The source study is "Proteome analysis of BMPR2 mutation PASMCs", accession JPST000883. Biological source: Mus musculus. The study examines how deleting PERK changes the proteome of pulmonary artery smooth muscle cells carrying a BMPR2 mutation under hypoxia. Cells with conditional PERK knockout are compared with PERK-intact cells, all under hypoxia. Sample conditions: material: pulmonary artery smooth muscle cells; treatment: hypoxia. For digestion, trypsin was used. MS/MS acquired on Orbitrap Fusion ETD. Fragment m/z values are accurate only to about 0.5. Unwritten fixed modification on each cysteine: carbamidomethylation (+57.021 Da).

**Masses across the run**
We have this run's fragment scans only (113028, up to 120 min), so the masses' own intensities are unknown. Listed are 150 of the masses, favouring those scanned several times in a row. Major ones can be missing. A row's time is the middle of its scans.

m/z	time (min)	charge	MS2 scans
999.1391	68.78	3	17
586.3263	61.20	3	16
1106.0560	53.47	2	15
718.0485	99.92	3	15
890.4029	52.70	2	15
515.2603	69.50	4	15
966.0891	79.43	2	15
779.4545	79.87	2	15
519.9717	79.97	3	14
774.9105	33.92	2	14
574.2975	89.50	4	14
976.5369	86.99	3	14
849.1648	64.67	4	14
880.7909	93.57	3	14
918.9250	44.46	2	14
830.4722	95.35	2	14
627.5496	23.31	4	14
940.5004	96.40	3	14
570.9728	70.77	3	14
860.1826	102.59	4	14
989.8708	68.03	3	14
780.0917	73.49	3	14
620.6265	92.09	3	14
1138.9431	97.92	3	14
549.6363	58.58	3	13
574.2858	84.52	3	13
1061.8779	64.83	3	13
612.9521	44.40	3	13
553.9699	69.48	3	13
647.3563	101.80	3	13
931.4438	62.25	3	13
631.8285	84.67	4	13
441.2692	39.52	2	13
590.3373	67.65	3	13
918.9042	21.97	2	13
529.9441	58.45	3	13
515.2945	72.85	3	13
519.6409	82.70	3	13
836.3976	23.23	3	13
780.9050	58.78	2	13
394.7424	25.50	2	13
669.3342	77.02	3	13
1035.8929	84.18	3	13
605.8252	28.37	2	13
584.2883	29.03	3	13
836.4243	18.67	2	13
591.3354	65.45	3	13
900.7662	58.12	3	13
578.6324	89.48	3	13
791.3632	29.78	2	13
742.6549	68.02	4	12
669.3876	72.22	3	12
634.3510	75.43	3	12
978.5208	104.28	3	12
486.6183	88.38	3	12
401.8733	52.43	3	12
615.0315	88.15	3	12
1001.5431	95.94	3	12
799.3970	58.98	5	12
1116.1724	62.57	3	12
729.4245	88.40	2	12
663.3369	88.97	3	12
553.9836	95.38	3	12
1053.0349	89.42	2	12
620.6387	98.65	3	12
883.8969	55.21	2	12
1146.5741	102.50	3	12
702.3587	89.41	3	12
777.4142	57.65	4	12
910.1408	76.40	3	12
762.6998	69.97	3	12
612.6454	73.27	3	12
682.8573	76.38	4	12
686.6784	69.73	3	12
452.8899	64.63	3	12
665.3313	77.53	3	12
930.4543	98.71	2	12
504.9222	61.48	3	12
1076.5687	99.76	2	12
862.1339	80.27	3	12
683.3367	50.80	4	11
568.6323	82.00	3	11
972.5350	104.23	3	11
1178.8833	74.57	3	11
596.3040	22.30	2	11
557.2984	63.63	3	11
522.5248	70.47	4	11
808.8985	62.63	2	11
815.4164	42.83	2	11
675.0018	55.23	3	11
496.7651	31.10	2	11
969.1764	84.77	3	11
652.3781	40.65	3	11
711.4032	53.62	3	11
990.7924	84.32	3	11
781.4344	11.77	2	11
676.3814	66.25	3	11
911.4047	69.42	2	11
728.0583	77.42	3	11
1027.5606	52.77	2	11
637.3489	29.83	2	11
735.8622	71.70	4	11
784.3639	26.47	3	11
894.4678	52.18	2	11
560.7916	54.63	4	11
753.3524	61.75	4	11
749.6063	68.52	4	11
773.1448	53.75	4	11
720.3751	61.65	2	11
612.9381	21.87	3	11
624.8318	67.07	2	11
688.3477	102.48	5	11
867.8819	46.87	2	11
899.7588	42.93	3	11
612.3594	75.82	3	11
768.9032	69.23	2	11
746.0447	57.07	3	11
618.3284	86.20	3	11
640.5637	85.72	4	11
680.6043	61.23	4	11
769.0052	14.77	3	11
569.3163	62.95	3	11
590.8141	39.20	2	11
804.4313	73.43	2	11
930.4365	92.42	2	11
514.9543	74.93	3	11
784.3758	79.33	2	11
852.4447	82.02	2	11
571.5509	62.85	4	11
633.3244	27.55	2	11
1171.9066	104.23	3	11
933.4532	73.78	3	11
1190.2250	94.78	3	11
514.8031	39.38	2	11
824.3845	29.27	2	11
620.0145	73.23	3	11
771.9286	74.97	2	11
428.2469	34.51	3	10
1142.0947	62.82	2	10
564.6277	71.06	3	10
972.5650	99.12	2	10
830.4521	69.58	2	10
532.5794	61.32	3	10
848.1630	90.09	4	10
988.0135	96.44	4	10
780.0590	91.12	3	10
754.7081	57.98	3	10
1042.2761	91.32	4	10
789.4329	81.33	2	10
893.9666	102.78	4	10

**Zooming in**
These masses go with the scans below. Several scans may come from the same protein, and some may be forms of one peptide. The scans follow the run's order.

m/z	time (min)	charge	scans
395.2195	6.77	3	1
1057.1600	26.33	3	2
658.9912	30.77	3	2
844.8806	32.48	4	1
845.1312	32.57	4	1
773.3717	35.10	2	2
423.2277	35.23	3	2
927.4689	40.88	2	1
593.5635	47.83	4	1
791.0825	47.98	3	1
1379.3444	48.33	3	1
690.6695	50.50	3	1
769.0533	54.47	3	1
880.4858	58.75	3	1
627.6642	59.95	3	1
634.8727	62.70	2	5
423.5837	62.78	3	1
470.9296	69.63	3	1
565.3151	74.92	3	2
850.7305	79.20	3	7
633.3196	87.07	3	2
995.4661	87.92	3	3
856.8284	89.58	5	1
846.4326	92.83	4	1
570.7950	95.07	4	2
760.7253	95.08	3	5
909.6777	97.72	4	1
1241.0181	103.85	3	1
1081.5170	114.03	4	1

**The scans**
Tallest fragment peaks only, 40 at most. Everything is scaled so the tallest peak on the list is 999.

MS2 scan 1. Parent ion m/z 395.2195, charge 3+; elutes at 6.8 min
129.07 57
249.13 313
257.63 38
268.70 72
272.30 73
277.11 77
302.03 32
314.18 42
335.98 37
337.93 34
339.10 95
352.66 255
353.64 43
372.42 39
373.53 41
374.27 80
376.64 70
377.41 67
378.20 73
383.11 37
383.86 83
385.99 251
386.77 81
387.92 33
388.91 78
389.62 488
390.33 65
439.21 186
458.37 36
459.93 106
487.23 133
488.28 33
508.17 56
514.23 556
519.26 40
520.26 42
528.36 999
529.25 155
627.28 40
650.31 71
Leading candidate: KQETKEAPPR
Estimated confidence: 45%
Other candidates: KHNQRPTFR 20%
Another sequence also explains some of the peaks.
From: Cytoplasmic dynein 1 intermediate chain 1 (Dync1i1, O88485), if the peptide is right
Interpreted peaks (best match): 249.13 is b6+++, 272.30 is y2+, 352.66 is y9+++, 385.99 is b3+, 389.62 is p-H2O+++, 487.23 is b4+, 488.28 is b4+ M+1, 528.36 is y9++

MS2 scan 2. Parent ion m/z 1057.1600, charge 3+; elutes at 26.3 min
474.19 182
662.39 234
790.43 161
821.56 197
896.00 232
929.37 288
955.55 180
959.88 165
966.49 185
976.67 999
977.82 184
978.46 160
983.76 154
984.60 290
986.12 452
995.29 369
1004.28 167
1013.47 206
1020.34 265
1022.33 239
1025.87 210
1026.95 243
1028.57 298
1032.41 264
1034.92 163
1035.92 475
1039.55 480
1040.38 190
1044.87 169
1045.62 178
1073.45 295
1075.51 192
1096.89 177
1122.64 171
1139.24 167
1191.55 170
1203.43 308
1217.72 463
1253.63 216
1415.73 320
Leading candidate: GGAGPP[Oxidation]GPEGGKGPAGPP[Oxidation]GPP[Oxidation]GASGSP[Oxidation]GLQGMP[Oxidation]GER
Estimated confidence: 35%
From: Collagen alpha-1(III) chain (Col3a1, P08121), if the peptide is right
Interpreted peaks: 474.19 is y4+, 662.39 is y6+, 790.43 is y7+, 955.55 is y20++, 976.67 is y32+++, 978.46 is b12+, 1073.45 is y10+, 1096.89 is y24++ or b27-H2O++, 1203.43 is b15+, 1217.72 is y12+ or y27++, 1415.73 is y31++

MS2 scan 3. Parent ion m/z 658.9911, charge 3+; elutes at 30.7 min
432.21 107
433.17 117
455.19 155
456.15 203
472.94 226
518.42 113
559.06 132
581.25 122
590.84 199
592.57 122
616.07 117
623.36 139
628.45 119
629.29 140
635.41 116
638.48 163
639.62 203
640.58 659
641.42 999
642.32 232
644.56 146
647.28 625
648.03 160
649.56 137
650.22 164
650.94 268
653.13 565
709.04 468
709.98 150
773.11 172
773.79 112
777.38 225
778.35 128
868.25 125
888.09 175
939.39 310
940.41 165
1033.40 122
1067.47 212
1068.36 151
Leading candidate: EATKEVHIQAENAEFMK
Estimated confidence: 90%
From: Heme oxygenase 1 (Hmox1, P14901)
Interpreted peaks: 455.19 is b8++, 590.84 is y10++, 592.57 is y15+++, 653.13 is p-H2O+++, 709.04 is y12++, 773.79 is y13++, 777.38 is b7-H2O+, 778.35 is b7-H2O+ M+1, 868.25 is y7+, 888.09 is y15++, 939.39 is y8+, 940.41 is y8+ M+1, 1067.47 is y9+, 1068.36 is y9+ M+1

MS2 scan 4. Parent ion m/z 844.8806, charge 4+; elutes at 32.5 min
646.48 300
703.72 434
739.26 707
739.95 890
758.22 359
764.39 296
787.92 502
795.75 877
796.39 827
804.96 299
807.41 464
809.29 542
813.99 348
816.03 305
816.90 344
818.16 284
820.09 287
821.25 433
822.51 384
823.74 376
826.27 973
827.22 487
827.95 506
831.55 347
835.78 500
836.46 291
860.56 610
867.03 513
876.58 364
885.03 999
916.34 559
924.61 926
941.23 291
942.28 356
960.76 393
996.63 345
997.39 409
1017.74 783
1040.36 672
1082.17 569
Leading candidate: EEGGENRDQAQEDAQEIADTPSGDKTSLETR
Estimated confidence: 90%
From: Annexin (Anxa6, F8WIT2)
Interpreted peaks: 764.39 is y21+++, 795.75 is y15++, 860.56 is y16++, 924.61 is y17++, 1017.74 is y19++, 1082.17 is y20++

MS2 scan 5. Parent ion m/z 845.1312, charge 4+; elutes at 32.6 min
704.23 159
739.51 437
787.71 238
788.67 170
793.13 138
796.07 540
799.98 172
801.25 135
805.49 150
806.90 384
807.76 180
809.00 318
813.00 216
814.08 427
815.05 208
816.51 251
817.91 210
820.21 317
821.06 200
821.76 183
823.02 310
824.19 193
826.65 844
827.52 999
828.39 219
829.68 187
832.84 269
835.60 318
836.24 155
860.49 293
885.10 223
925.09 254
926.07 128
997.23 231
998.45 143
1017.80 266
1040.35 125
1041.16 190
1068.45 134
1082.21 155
Leading candidate: EEGGENRDQAQEDAQEIADTPSGDKTSLETR selected as M+1
Estimated confidence: 70%
From: Annexin (Anxa6, F8WIT2), if the peptide is right
Interpreted peaks: 739.51 is y14++, 796.07 is y15++, 829.68 is b15++, 860.49 is y16++, 1017.80 is y19++, 1068.45 is b10-H2O+ or b30+++, 1082.21 is y20++

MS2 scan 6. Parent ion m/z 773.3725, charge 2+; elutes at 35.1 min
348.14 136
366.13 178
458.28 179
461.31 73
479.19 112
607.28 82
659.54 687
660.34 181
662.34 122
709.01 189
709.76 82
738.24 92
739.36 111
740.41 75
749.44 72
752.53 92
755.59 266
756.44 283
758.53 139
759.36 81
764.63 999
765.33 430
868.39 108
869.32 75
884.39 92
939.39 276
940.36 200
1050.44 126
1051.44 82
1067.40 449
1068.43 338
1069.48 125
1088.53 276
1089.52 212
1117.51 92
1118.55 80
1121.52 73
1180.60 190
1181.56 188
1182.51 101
Compared with scan 3, the neutral mass is about 429.22 Da lighter. The peaks in common include that scan's y7+, y8+, y9+ and y12++.
Leading candidate: EVHIQAENAEFMK
Estimated confidence: 99%
From: Heme oxygenase 1 (Hmox1, P14901)
Interpreted peaks: 348.14 is b3-H2O+, 366.13 is b3+, 479.19 is b4+, 607.28 is b5+, 659.54 is y11++, 709.01 is y12++, 739.36 is y6+, 764.63 is p-H2O++, 765.33 is p-NH3++, 868.39 is y7+, 869.32 is y7+ M+1, 939.39 is y8+, 940.36 is y8+ M+1, 1050.44 is y9-NH3+, 1051.44 is y9-NH3+ M+1, 1067.40 is y9+, 1068.43 is y9+ M+1, 1121.52 is b10+, 1180.60 is y10+

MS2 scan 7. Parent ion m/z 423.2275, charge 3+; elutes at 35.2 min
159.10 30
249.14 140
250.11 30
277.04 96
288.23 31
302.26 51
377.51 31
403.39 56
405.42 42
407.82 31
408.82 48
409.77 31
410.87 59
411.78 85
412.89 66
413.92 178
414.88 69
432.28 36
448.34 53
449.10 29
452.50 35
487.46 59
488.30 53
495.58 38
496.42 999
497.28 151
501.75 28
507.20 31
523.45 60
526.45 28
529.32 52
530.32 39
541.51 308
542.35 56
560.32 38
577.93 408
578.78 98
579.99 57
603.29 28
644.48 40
Leading candidate: IYWSDLSQKK
Estimated confidence: 90%
From: Low-density lipoprotein receptor (Ldlr, P35951)
Interpreted peaks: 159.10 is immonium W, 249.14 is a2+, 277.04 is b2+, 302.26 is y5++, 496.42 is y8++, 577.93 is y9++, 603.29 is y5+

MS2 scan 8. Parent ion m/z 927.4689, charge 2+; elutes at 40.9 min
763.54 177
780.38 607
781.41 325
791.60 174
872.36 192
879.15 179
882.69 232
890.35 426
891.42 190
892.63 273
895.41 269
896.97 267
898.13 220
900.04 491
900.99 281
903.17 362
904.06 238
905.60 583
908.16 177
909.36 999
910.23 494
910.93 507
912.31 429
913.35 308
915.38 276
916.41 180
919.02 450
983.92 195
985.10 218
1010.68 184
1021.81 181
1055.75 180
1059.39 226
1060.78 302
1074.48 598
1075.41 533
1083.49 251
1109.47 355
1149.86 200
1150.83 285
Leading candidate: NRFVGINASDINYSAGR
Estimated confidence: 60%
From: Prostaglandin reductase-3 (Ptgr3, Q8BGC4), if the peptide is right
Interpreted peaks: 780.38 is y7+, 781.41 is y7+ M+1, 872.36 is b8+, 895.41 is y8+, 1074.48 is b10+

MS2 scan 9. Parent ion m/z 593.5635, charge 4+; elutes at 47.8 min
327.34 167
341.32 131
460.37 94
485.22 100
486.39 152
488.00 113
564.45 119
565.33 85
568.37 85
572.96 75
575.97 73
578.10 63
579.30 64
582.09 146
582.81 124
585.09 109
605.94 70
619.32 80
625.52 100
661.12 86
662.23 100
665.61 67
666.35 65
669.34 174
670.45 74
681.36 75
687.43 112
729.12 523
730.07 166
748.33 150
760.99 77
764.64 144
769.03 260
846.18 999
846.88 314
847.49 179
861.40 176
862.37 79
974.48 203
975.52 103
Leading candidate: NKQNPVYAPLYFPEELHRR
Estimated confidence: 90%
From: Heme oxygenase 1 (Hmox1, P14901)
Interpreted peaks: 341.32 is b6++, 485.22 is b4+, 486.39 is y11+++, 681.36 is b6+, 729.12 is y11++, 764.64 is y12++, 846.18 is y13++

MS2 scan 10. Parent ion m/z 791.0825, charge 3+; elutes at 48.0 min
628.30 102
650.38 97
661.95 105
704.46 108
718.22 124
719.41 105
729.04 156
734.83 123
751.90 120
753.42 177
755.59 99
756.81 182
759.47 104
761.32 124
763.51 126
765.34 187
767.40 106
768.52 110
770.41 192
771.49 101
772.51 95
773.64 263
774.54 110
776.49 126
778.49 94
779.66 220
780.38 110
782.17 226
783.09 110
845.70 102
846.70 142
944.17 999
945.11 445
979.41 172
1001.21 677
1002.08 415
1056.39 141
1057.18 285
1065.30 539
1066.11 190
Leading candidate: NKQNPVYAPLYFPEELHRR
Estimated confidence: 90%
From: Heme oxygenase 1 (Hmox1, P14901)
Interpreted peaks: 729.04 is y11++, 944.17 is y15++, 1001.21 is y16++, 1065.30 is y17++

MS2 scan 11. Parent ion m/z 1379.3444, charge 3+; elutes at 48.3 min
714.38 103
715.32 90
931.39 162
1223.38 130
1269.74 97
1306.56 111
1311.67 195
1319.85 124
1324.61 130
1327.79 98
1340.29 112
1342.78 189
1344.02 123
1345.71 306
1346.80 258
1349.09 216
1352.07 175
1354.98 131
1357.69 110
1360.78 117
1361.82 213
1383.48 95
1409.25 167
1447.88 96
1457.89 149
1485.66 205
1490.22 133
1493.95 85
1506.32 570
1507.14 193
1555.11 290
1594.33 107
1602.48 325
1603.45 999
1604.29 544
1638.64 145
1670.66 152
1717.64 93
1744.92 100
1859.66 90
Leading candidate: ALDEVTSSQPPPPPPPPPPTQEAQ[Deamidated]ETTPSLDEELSKEAK
Estimated confidence: 25%
Other candidates: ALDEVTSSQPPPPPPPPPPTQ[Deamidated]EAQETTPSLDEELSKEAK 25%
Too few site-determining ions to place the modification firmly.
From: Drebrin (Dbn1, Q9QXS6), if the peptide is right
Interpreted peaks (best match): 931.39 is b9+, 1319.85 is b13+, 1327.79 is y12-H2O+, 1345.71 is y12+, 1346.80 is y12+ M+1, 1360.78 is y25++, 1409.25 is y26++, 1457.89 is y27++, 1506.32 is y28++, 1555.11 is y29++, 1602.48 is b31++, 1603.45 is y30++

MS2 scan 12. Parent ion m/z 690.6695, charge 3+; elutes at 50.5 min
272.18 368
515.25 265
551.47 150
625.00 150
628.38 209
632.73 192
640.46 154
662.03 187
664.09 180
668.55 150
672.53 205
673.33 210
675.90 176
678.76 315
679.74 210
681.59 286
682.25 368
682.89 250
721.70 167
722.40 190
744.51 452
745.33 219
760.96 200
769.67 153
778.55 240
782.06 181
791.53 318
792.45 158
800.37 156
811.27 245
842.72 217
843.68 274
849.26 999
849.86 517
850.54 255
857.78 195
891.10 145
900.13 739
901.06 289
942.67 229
Leading candidate: VSYSLNGKDWEYIQDPR
Estimated confidence: 99%
From: Neuropilin-2 (Nrp2, O35375)
Interpreted peaks: 272.18 is y2+, 515.25 is y4+, 628.38 is y5+, 640.46 is b11++, 760.96 is y12++, 778.55 is b13++, 791.53 is y6+, 792.45 is y6+ M+1, 842.72 is b14++, 849.26 is b8+, 891.10 is b15-H2O++, 900.13 is b15++, 942.67 is y15++

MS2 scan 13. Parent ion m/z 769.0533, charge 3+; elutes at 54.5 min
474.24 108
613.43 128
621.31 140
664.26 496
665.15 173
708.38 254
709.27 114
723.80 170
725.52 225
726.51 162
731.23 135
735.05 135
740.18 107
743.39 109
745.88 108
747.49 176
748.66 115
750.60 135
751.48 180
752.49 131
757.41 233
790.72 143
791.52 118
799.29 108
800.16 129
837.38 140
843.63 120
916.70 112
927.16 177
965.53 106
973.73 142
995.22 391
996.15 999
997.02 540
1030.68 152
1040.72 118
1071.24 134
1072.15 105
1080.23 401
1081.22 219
Leading candidate: GAHGIIVVYDVTDQESFNNVK
Estimated confidence: 90%
From: Ras-related protein Rab-1A (Rab1a, P62821)
Interpreted peaks: 474.24 is y4+, 613.43 is b12++, 621.31 is y5+, 708.38 is y6+, 709.27 is y6+ M+1, 735.05 is b14++, 747.49 is b8+, 799.29 is b15++, 837.38 is y7+, 916.70 is b17++, 965.53 is y8+, 973.73 is b18++, 1030.68 is b19++, 1080.23 is b20++

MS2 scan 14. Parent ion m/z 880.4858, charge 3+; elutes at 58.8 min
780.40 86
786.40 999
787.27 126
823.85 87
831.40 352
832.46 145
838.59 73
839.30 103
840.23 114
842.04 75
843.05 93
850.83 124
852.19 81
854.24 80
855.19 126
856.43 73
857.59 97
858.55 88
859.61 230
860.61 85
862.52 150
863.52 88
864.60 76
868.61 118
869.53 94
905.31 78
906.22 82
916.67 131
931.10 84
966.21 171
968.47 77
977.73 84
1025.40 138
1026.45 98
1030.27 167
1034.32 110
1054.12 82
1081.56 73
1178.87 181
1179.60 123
Leading candidate: LGIPAEKVNPLGGAIALGHPLGCTGAR
Estimated confidence: 90%
From: 3-ketoacyl-CoA thiolase A, peroxisomal (Acaa1a, Q921H8) (or a close relative)
Interpreted peaks: 786.40 is y24+++, 831.40 is y8+, 832.46 is y8+ M+1, 859.61 is y18++, 916.67 is y19++, 966.21 is y20++, 968.47 is y9+, 1025.40 is y10+, 1026.45 is y10+ M+1, 1178.87 is y24++

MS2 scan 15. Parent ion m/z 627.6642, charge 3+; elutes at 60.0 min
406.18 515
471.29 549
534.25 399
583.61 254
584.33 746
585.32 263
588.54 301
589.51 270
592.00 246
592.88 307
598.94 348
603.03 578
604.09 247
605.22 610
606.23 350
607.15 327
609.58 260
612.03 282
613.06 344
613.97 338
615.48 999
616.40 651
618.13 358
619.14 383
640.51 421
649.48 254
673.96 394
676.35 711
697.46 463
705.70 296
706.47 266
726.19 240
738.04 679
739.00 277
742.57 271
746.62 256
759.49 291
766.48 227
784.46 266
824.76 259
Leading candidate: MTLDRSEYTSLLPNLK
Estimated confidence: 90%
From: Low-density lipoprotein receptor (Ldlr, P35951)
Interpreted peaks: 471.29 is y4+, 584.33 is y5+, 585.32 is y5+ M+1, 592.88 is b10++, 649.48 is b11++, 697.46 is y6+, 705.70 is b12++, 766.48 is y7-H2O+, 784.46 is y7+

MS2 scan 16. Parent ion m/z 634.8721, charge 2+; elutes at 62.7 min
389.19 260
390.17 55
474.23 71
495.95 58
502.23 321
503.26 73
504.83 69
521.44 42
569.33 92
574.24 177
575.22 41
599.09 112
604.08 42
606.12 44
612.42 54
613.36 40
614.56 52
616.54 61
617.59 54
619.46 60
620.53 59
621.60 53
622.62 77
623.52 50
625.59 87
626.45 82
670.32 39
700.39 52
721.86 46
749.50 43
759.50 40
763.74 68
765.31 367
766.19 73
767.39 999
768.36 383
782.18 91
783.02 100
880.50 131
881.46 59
Leading candidate: LFQLPTPPLSR
Estimated confidence: 99%
From: Choline/ethanolaminephosphotransferase 1 (Cept1, Q8BGS7)
Interpreted peaks: 389.19 is b3+, 390.17 is b3+ M+1, 474.23 is a4+, 502.23 is b4+, 503.26 is b4+ M+1, 569.33 is y5+, 625.59 is p-H2O++, 670.32 is y6+, 700.39 is b6+, 767.39 is y7+, 768.36 is y7+ M+1, 880.50 is y8+, 881.46 is y8+ M+1

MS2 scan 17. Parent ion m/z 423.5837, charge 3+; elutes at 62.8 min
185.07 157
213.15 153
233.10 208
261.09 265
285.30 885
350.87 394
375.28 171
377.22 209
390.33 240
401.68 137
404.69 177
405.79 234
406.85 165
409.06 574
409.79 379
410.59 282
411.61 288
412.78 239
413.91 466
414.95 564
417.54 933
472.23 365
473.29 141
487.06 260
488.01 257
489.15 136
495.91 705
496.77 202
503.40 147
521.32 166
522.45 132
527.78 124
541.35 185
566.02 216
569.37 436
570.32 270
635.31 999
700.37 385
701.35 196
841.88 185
Leading candidate: LFQLPTPPLSR
Estimated confidence: 90%
From: Choline/ethanolaminephosphotransferase 1 (Cept1, Q8BGS7)
Interpreted peaks: 233.10 is a2+, 261.09 is b2+, 285.30 is y5++, 350.87 is b6++, 375.28 is y3+, 390.33 is b7-H2O++, 417.54 is p-H2O+++, 472.23 is y4+, 473.29 is y4+ M+1, 569.37 is y5+, 700.37 is b6+, 701.35 is b6+ M+1

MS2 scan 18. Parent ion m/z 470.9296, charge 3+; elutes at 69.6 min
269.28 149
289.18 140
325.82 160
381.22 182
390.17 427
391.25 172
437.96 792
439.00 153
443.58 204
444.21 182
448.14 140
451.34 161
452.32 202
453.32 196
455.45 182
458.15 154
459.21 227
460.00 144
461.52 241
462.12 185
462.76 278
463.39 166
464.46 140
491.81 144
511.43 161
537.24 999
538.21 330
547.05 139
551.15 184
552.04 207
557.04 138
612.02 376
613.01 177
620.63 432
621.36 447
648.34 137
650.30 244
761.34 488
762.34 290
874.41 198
Leading candidate: AVGSIGYLLFTNR
Estimated confidence: 99%
From: Low-density lipoprotein receptor (Ldlr, P35951)
Interpreted peaks: 269.28 is y4++, 289.18 is y2+, 325.82 is y5++, 381.22 is b8++, 390.17 is y3+, 437.96 is b9++, 511.43 is b10++, 537.24 is y4+, 538.21 is y4+ M+1, 620.63 is y11++, 648.34 is b7+, 650.30 is y5+, 761.34 is b8+, 762.34 is b8+ M+1, 874.41 is b9+

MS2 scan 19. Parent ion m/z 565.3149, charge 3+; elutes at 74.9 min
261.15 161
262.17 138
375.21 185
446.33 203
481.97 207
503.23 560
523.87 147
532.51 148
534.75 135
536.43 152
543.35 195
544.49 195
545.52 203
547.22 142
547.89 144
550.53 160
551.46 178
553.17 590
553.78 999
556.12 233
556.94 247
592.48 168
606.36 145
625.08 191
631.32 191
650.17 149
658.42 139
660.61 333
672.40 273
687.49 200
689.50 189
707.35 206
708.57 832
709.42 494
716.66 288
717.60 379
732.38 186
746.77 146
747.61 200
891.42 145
Leading candidate: FLTMLTAIATQGAISR
Estimated confidence: 99%
From: Neuropilin-2 (Nrp2, O35375)
Interpreted peaks: 261.15 is b2+, 262.17 is y2+, 375.21 is y3+, 446.33 is y4+ or b8++, 481.97 is b9++, 503.23 is y5+, 532.51 is b10++, 592.48 is y12-H2O++, 606.36 is b5+, 625.08 is b12++, 631.32 is y6+, 660.61 is b13++, 707.35 is b6+, 717.60 is y14++, 732.38 is y7+, 891.42 is b8+

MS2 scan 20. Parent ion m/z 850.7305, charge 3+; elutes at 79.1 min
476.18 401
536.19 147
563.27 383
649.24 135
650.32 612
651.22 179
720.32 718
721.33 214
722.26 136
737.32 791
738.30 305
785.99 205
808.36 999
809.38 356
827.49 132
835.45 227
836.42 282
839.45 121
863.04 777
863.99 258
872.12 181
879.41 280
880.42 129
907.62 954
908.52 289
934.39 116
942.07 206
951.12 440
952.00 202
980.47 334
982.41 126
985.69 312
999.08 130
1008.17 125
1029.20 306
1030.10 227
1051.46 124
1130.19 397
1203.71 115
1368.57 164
Leading candidate: LCYVALDFEQEMATAASSSSLEK
Estimated confidence: 99%
From: Actin, cytoplasmic 2 (Actg1, P63260) (or a close relative)
Interpreted peaks: 476.18 is y4+, 536.19 is b4+, 563.27 is y5+, 650.32 is y6+, 651.22 is y6+ M+1, 720.32 is b6+ or y14++, 737.32 is y7+, 738.30 is y7+ M+1, 785.99 is b13++, 808.36 is y8+, 809.38 is y8+ M+1, 827.49 is b14-H2O++, 835.45 is b7+, 836.42 is b14++, 863.04 is b15-H2O++, 872.12 is b15++, 879.41 is y9+, 880.42 is y9+ M+1, 907.62 is b16++, 942.07 is b17-H2O++, 951.12 is b17++, 980.47 is y10+, 982.41 is b8+, 985.69 is b18-H2O++, 999.08 is y19-H2O++, 1008.17 is y19++, 1029.20 is b19-H2O++, 1051.46 is y11+, 1368.57 is b11+

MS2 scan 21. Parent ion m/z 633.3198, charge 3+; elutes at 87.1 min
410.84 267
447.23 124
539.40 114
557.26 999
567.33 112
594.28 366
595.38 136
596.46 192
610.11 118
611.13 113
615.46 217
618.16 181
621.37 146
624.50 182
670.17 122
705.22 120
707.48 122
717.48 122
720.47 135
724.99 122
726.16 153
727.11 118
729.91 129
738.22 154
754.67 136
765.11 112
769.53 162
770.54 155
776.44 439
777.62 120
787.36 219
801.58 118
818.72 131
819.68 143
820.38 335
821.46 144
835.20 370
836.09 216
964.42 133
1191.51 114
Leading candidate: VYWTDVINEAIFSANR
Estimated confidence: 90%
From: Low-density lipoprotein receptor (Ldlr, P35951)
Interpreted peaks: 447.23 is y4+, 594.28 is y5+, 595.38 is y5+ M+1, 596.46 is b10++, 707.48 is y6+, 818.72 is y14++, 1191.51 is b10+

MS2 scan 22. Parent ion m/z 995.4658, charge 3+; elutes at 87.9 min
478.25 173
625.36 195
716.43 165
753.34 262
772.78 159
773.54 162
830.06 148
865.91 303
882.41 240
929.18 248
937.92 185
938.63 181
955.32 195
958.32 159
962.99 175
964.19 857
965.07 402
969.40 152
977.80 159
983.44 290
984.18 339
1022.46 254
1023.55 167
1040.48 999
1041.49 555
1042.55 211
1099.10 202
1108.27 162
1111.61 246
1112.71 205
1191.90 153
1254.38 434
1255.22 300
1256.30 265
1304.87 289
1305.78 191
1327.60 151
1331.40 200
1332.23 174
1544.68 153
Leading candidate: QVEVDAQQCMLEILDTAGTEQFTAMR
Estimated confidence: 90%
From: Ras-related protein Rap-1b (Rap1b, Q99JI6)
Interpreted peaks: 478.25 is y4+, 625.36 is y5+, 716.43 is b12++, 753.34 is y6+, 772.78 is b13++, 882.41 is y7+, 937.92 is b16++, 964.19 is y17++, 983.44 is y8+, 1022.46 is y9-H2O+, 1023.55 is y9-H2O+ M+1, 1040.48 is y9+, 1041.49 is y9+ M+1, 1099.10 is y19-H2O++, 1108.27 is y19++, 1111.61 is y10+, 1112.71 is y10+ M+1, 1254.38 is b22++, 1304.87 is b23++, 1327.60 is y12+, 1331.40 is b24-H2O++, 1544.68 is b13+

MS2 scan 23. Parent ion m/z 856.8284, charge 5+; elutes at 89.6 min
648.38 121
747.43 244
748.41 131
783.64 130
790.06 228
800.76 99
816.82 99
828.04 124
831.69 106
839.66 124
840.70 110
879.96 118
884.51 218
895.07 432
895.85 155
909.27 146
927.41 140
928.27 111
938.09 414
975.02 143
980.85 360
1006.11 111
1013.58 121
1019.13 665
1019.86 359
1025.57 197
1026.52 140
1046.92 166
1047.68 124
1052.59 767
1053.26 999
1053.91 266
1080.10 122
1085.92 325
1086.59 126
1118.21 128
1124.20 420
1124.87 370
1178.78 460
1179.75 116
Leading candidate: GAHGIIVVYDVTDQESFNNVKQWLQEIDRYASENVNK selected as M+1
Estimated confidence: 85%
From: Ras-related protein Rab-1A (Rab1a, P62821)
Interpreted peaks: 648.38 is b7+, 747.43 is b8+, 748.41 is b8+ M+1, 783.64 is y13++, 895.07 is y22+++, 938.09 is y23+++, 980.85 is y24+++, 1019.13 is y25+++, 1025.57 is b10+, 1026.52 is b10+ M+1, 1052.59 is y26+++, 1080.10 is b20++, 1085.92 is y27+++, 1124.20 is y28+++

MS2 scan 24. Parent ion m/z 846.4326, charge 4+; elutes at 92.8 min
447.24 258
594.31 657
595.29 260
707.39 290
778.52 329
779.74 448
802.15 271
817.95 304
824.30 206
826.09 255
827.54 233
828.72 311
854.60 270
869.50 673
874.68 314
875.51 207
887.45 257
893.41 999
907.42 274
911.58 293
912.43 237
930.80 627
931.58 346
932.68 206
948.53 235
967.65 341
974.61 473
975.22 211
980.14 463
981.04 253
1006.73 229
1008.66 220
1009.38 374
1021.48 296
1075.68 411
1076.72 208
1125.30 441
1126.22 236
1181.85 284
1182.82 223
Compared with scan 21, this peptide measures about 1484.76 Da heavier. The peaks in common include scan 21's y4+, y5+ and y6+.
Leading candidate: LAHPFSLAIYEDKVYWTDVINEAIFSANR
Estimated confidence: 90%
From: Low-density lipoprotein receptor (Ldlr, P35951)
Interpreted peaks: 447.24 is y4+, 594.31 is y5+, 595.29 is y5+ M+1, 707.39 is y6+, 778.52 is y7+, 869.50 is b22+++, 874.68 is b15++, 907.42 is y8+, 930.80 is b24+++, 967.65 is b16++, 1008.66 is b26+++, 1021.48 is y9+, 1075.68 is b18++, 1125.30 is b19++, 1181.85 is b20++

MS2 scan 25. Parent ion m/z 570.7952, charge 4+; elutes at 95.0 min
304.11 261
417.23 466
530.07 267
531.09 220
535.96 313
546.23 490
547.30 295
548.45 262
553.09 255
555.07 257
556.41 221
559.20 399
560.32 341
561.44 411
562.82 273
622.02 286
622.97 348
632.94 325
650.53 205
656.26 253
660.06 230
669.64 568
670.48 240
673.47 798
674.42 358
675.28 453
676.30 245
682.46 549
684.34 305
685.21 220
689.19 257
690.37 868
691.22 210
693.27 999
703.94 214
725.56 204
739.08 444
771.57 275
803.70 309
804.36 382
Leading candidate: LVMASLYHIYTALEEEIER
Estimated confidence: 99%
From: Heme oxygenase 1 (Hmox1, P14901)
Interpreted peaks: 304.11 is y2+, 417.23 is y3+, 546.23 is y4+, 622.97 is y15+++, 675.28 is y5+, 676.30 is y5+ M+1, 682.46 is b12++, 690.37 is y17+++, 739.08 is b13++, 803.70 is b14++, 804.36 is y6+

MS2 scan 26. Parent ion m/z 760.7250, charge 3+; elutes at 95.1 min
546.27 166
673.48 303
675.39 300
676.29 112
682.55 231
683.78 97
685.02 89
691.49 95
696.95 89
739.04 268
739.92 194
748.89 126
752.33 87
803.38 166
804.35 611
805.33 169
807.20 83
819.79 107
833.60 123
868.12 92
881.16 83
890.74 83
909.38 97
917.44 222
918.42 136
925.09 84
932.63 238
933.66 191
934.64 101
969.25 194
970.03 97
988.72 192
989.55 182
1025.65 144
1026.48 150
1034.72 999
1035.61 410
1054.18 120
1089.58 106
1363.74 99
Same neutral mass as scan 25, at another charge and at about the same time. Shared peaks include that scan's b12++, b13++, b14++, y4+, y5+ and y6+.
Leading candidate: LVMASLYHIYTALEEEIER
Estimated confidence: 99%
From: Heme oxygenase 1 (Hmox1, P14901)
Interpreted peaks: 546.27 is y4+, 673.48 is b12-H2O++, 675.39 is y5+, 676.29 is y5+ M+1, 682.55 is b12++, 739.04 is b13++, 752.33 is y12++, 803.38 is b14++, 804.35 is y6+, 805.33 is y6+ M+1, 833.60 is y13++, 868.12 is b15++, 917.44 is y7+, 918.42 is y7+ M+1, 932.63 is b16++, 969.25 is y16++, 1025.65 is y17-H2O++, 1034.72 is y17++, 1089.58 is y9+, 1363.74 is b12+

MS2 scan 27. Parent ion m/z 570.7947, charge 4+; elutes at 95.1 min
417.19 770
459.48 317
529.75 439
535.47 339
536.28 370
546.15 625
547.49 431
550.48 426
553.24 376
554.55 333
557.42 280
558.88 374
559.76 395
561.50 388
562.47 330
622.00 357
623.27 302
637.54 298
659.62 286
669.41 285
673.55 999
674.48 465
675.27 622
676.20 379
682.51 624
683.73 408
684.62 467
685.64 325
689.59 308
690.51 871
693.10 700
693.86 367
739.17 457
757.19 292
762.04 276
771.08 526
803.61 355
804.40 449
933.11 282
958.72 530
Same precursor as scan 25 and at about the same time. Recurring here: scan 25's b12++, b13++, b14++, y3+, y4+, y5+ and y6+.
Leading candidate: LVMASLYHIYTALEEEIER
Estimated confidence: 90%
From: Heme oxygenase 1 (Hmox1, P14901)
Interpreted peaks: 417.19 is y3+, 546.15 is y4+, 675.27 is y5+, 682.51 is b12++, 739.17 is b13++, 803.61 is b14++, 804.40 is y6+

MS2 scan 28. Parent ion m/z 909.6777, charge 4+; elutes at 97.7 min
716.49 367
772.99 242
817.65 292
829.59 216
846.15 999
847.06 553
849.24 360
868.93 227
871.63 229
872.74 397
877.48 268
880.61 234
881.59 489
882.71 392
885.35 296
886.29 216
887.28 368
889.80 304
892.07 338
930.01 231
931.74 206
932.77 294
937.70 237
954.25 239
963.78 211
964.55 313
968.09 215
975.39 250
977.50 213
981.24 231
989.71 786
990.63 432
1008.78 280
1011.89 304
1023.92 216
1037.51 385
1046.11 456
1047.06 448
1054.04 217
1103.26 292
Leading candidate: QVEVDAQQCMLEILDTAGTEQFTAMRDLYMK selected as M+1
Estimated confidence: 55%
From: Ras-related protein Rap-1b (Rap1b, Q99JI6), if the peptide is right
Interpreted peaks: 881.59 is y15++, 887.28 is b15++, 937.70 is b16++, 989.71 is y17++, 1046.11 is y18++

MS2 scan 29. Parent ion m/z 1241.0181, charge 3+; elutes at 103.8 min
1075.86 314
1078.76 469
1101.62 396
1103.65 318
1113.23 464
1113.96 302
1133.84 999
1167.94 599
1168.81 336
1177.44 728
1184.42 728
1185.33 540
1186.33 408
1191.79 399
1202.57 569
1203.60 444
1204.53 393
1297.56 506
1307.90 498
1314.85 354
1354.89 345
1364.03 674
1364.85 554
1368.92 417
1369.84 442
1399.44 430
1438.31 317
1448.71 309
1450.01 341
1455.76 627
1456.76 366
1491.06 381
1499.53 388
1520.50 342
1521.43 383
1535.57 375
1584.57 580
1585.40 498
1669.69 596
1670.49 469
Leading candidate: GKPQISTSSSQTPLLQWVLTLSFLLATVAVGIYAM
Estimated confidence: 90%
From: Heme oxygenase 1 (Hmox1, P14901)
Interpreted peaks: 1101.62 is b11+, 1133.84 is b21++, 1177.44 is b22++, 1202.57 is b12+, 1203.60 is b12+ M+1, 1364.03 is b25++, 1368.92 is y13+, 1369.84 is y13+ M+1, 1399.44 is b26++, 1450.01 is b27++, 1455.76 is y14+, 1456.76 is y14+ M+1, 1499.53 is b28++, 1584.57 is b30++, 1669.69 is b32++ or y16+

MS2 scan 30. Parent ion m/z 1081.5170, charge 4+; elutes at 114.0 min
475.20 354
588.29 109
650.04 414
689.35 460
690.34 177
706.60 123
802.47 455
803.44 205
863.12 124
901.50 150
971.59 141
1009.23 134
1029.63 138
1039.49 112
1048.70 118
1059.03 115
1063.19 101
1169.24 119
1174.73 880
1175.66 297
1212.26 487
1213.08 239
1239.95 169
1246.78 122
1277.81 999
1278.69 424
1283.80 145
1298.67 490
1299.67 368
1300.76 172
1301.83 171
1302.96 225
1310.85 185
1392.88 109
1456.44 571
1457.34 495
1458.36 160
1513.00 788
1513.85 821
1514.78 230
Leading candidate: LCYVALDFEQEMATAASSSSLEKSYELPDGQVITIGNER selected as M+1
Estimated confidence: 45%
Other candidates: LCYVALDFEQ[Deamidated]EMATAASSSSLEKSYELPDGQVITIGNER 5%
From: Actin, cytoplasmic 2 (Actg1, P63260) (or a close relative), if the peptide is right
Interpreted peaks (best match): 475.20 is y4+, 588.29 is y5+, 650.04 is y12++, 689.35 is y6+, 690.34 is y6+ M+1, 706.60 is y13++, 802.47 is y7+, 803.44 is y7+ M+1, 901.50 is y8+, 1029.63 is y9+, 1298.67 is y12+, 1299.67 is y12+ M+1, 1456.44 is b26++, 1513.00 is b27++

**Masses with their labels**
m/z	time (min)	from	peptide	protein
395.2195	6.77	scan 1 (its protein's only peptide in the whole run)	KQETKEAPPR (only a guess)	Dync1i1, if the peptide is right (rests on one peptide)
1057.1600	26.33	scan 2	GGAGPP[Oxidation]GPEGGKGPAGPP[Oxidation]GPP[Oxidation]GASGSP[Oxidation]GLQGMP[Oxidation]GER (only a guess)	Col3a1, if the peptide is right
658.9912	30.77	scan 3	EATKEVHIQAENAEFMK	Hmox1
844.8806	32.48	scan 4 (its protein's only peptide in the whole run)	EEGGENRDQAQEDAQEIADTPSGDKTSLETR	Anxa6 (rests on one peptide)
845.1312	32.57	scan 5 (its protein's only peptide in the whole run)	EEGGENRDQAQEDAQEIADTPSGDKTSLETR selected as M+1 (uncertain)	Anxa6, if the peptide is right (rests on one peptide)
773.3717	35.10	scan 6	EVHIQAENAEFMK	Hmox1
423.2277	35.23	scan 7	IYWSDLSQKK	Ldlr
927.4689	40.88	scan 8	NRFVGINASDINYSAGR (uncertain)	Ptgr3, if the peptide is right
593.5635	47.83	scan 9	NKQNPVYAPLYFPEELHRR	Hmox1
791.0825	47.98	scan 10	NKQNPVYAPLYFPEELHRR	Hmox1
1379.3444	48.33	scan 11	ALDEVTSSQPPPPPPPPPPTQEAQ[Deamidated]ETTPSLDEELSKEAK (only a guess)	Dbn1, if the peptide is right
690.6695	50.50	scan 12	VSYSLNGKDWEYIQDPR	Nrp2
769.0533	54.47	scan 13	GAHGIIVVYDVTDQESFNNVK	Rab1a
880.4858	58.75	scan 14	LGIPAEKVNPLGGAIALGHPLGCTGAR	Acaa1a (or a close relative)
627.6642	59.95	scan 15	MTLDRSEYTSLLPNLK	Ldlr
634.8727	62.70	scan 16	LFQLPTPPLSR	Cept1
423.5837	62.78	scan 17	LFQLPTPPLSR	Cept1
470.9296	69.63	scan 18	AVGSIGYLLFTNR	Ldlr
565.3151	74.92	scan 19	FLTMLTAIATQGAISR	Nrp2
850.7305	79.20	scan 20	LCYVALDFEQEMATAASSSSLEK	Actg1 (or a close relative)
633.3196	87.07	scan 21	VYWTDVINEAIFSANR	Ldlr
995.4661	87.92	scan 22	QVEVDAQQCMLEILDTAGTEQFTAMR	Rap1b
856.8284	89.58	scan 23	GAHGIIVVYDVTDQESFNNVKQWLQEIDRYASENVNK selected as M+1	Rab1a
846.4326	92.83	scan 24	LAHPFSLAIYEDKVYWTDVINEAIFSANR	Ldlr
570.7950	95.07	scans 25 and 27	LVMASLYHIYTALEEEIER	Hmox1
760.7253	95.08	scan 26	LVMASLYHIYTALEEEIER	Hmox1
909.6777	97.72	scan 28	QVEVDAQQCMLEILDTAGTEQFTAMRDLYMK selected as M+1 (uncertain)	Rap1b, if the peptide is right
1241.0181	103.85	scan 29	GKPQISTSSSQTPLLQWVLTLSFLLATVAVGIYAM	Hmox1
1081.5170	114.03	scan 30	LCYVALDFEQEMATAASSSSLEKSYELPDGQVITIGNER selected as M+1 (only a guess)	Actg1 (or a close relative), if the peptide is right

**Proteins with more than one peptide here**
- Scans 3, 6, 9, 10, 25, 26, 27 and 29: 5 peptides of Heme oxygenase 1 (Hmox1, P14901). These scans cover residues 19-35, 49-86 and 255-289 of its 289 residues.
- Scans 7, 15, 18, 21 and 24: 5 peptides of Low-density lipoprotein receptor (Ldlr, P35951). These scans cover residues 395-407, 413-428, 442-451 and 605-633 of its 862 residues.
- Scans 12 and 19: 2 peptides of Neuropilin-2 (Nrp2, O35375). These scans cover residues 335-350 and 526-542 of its 931 residues.
- Scans 13 and 23: 2 peptides of Ras-related protein Rab-1A (Rab1a, P62821). These scans cover residues 83-119 of its 205 residues.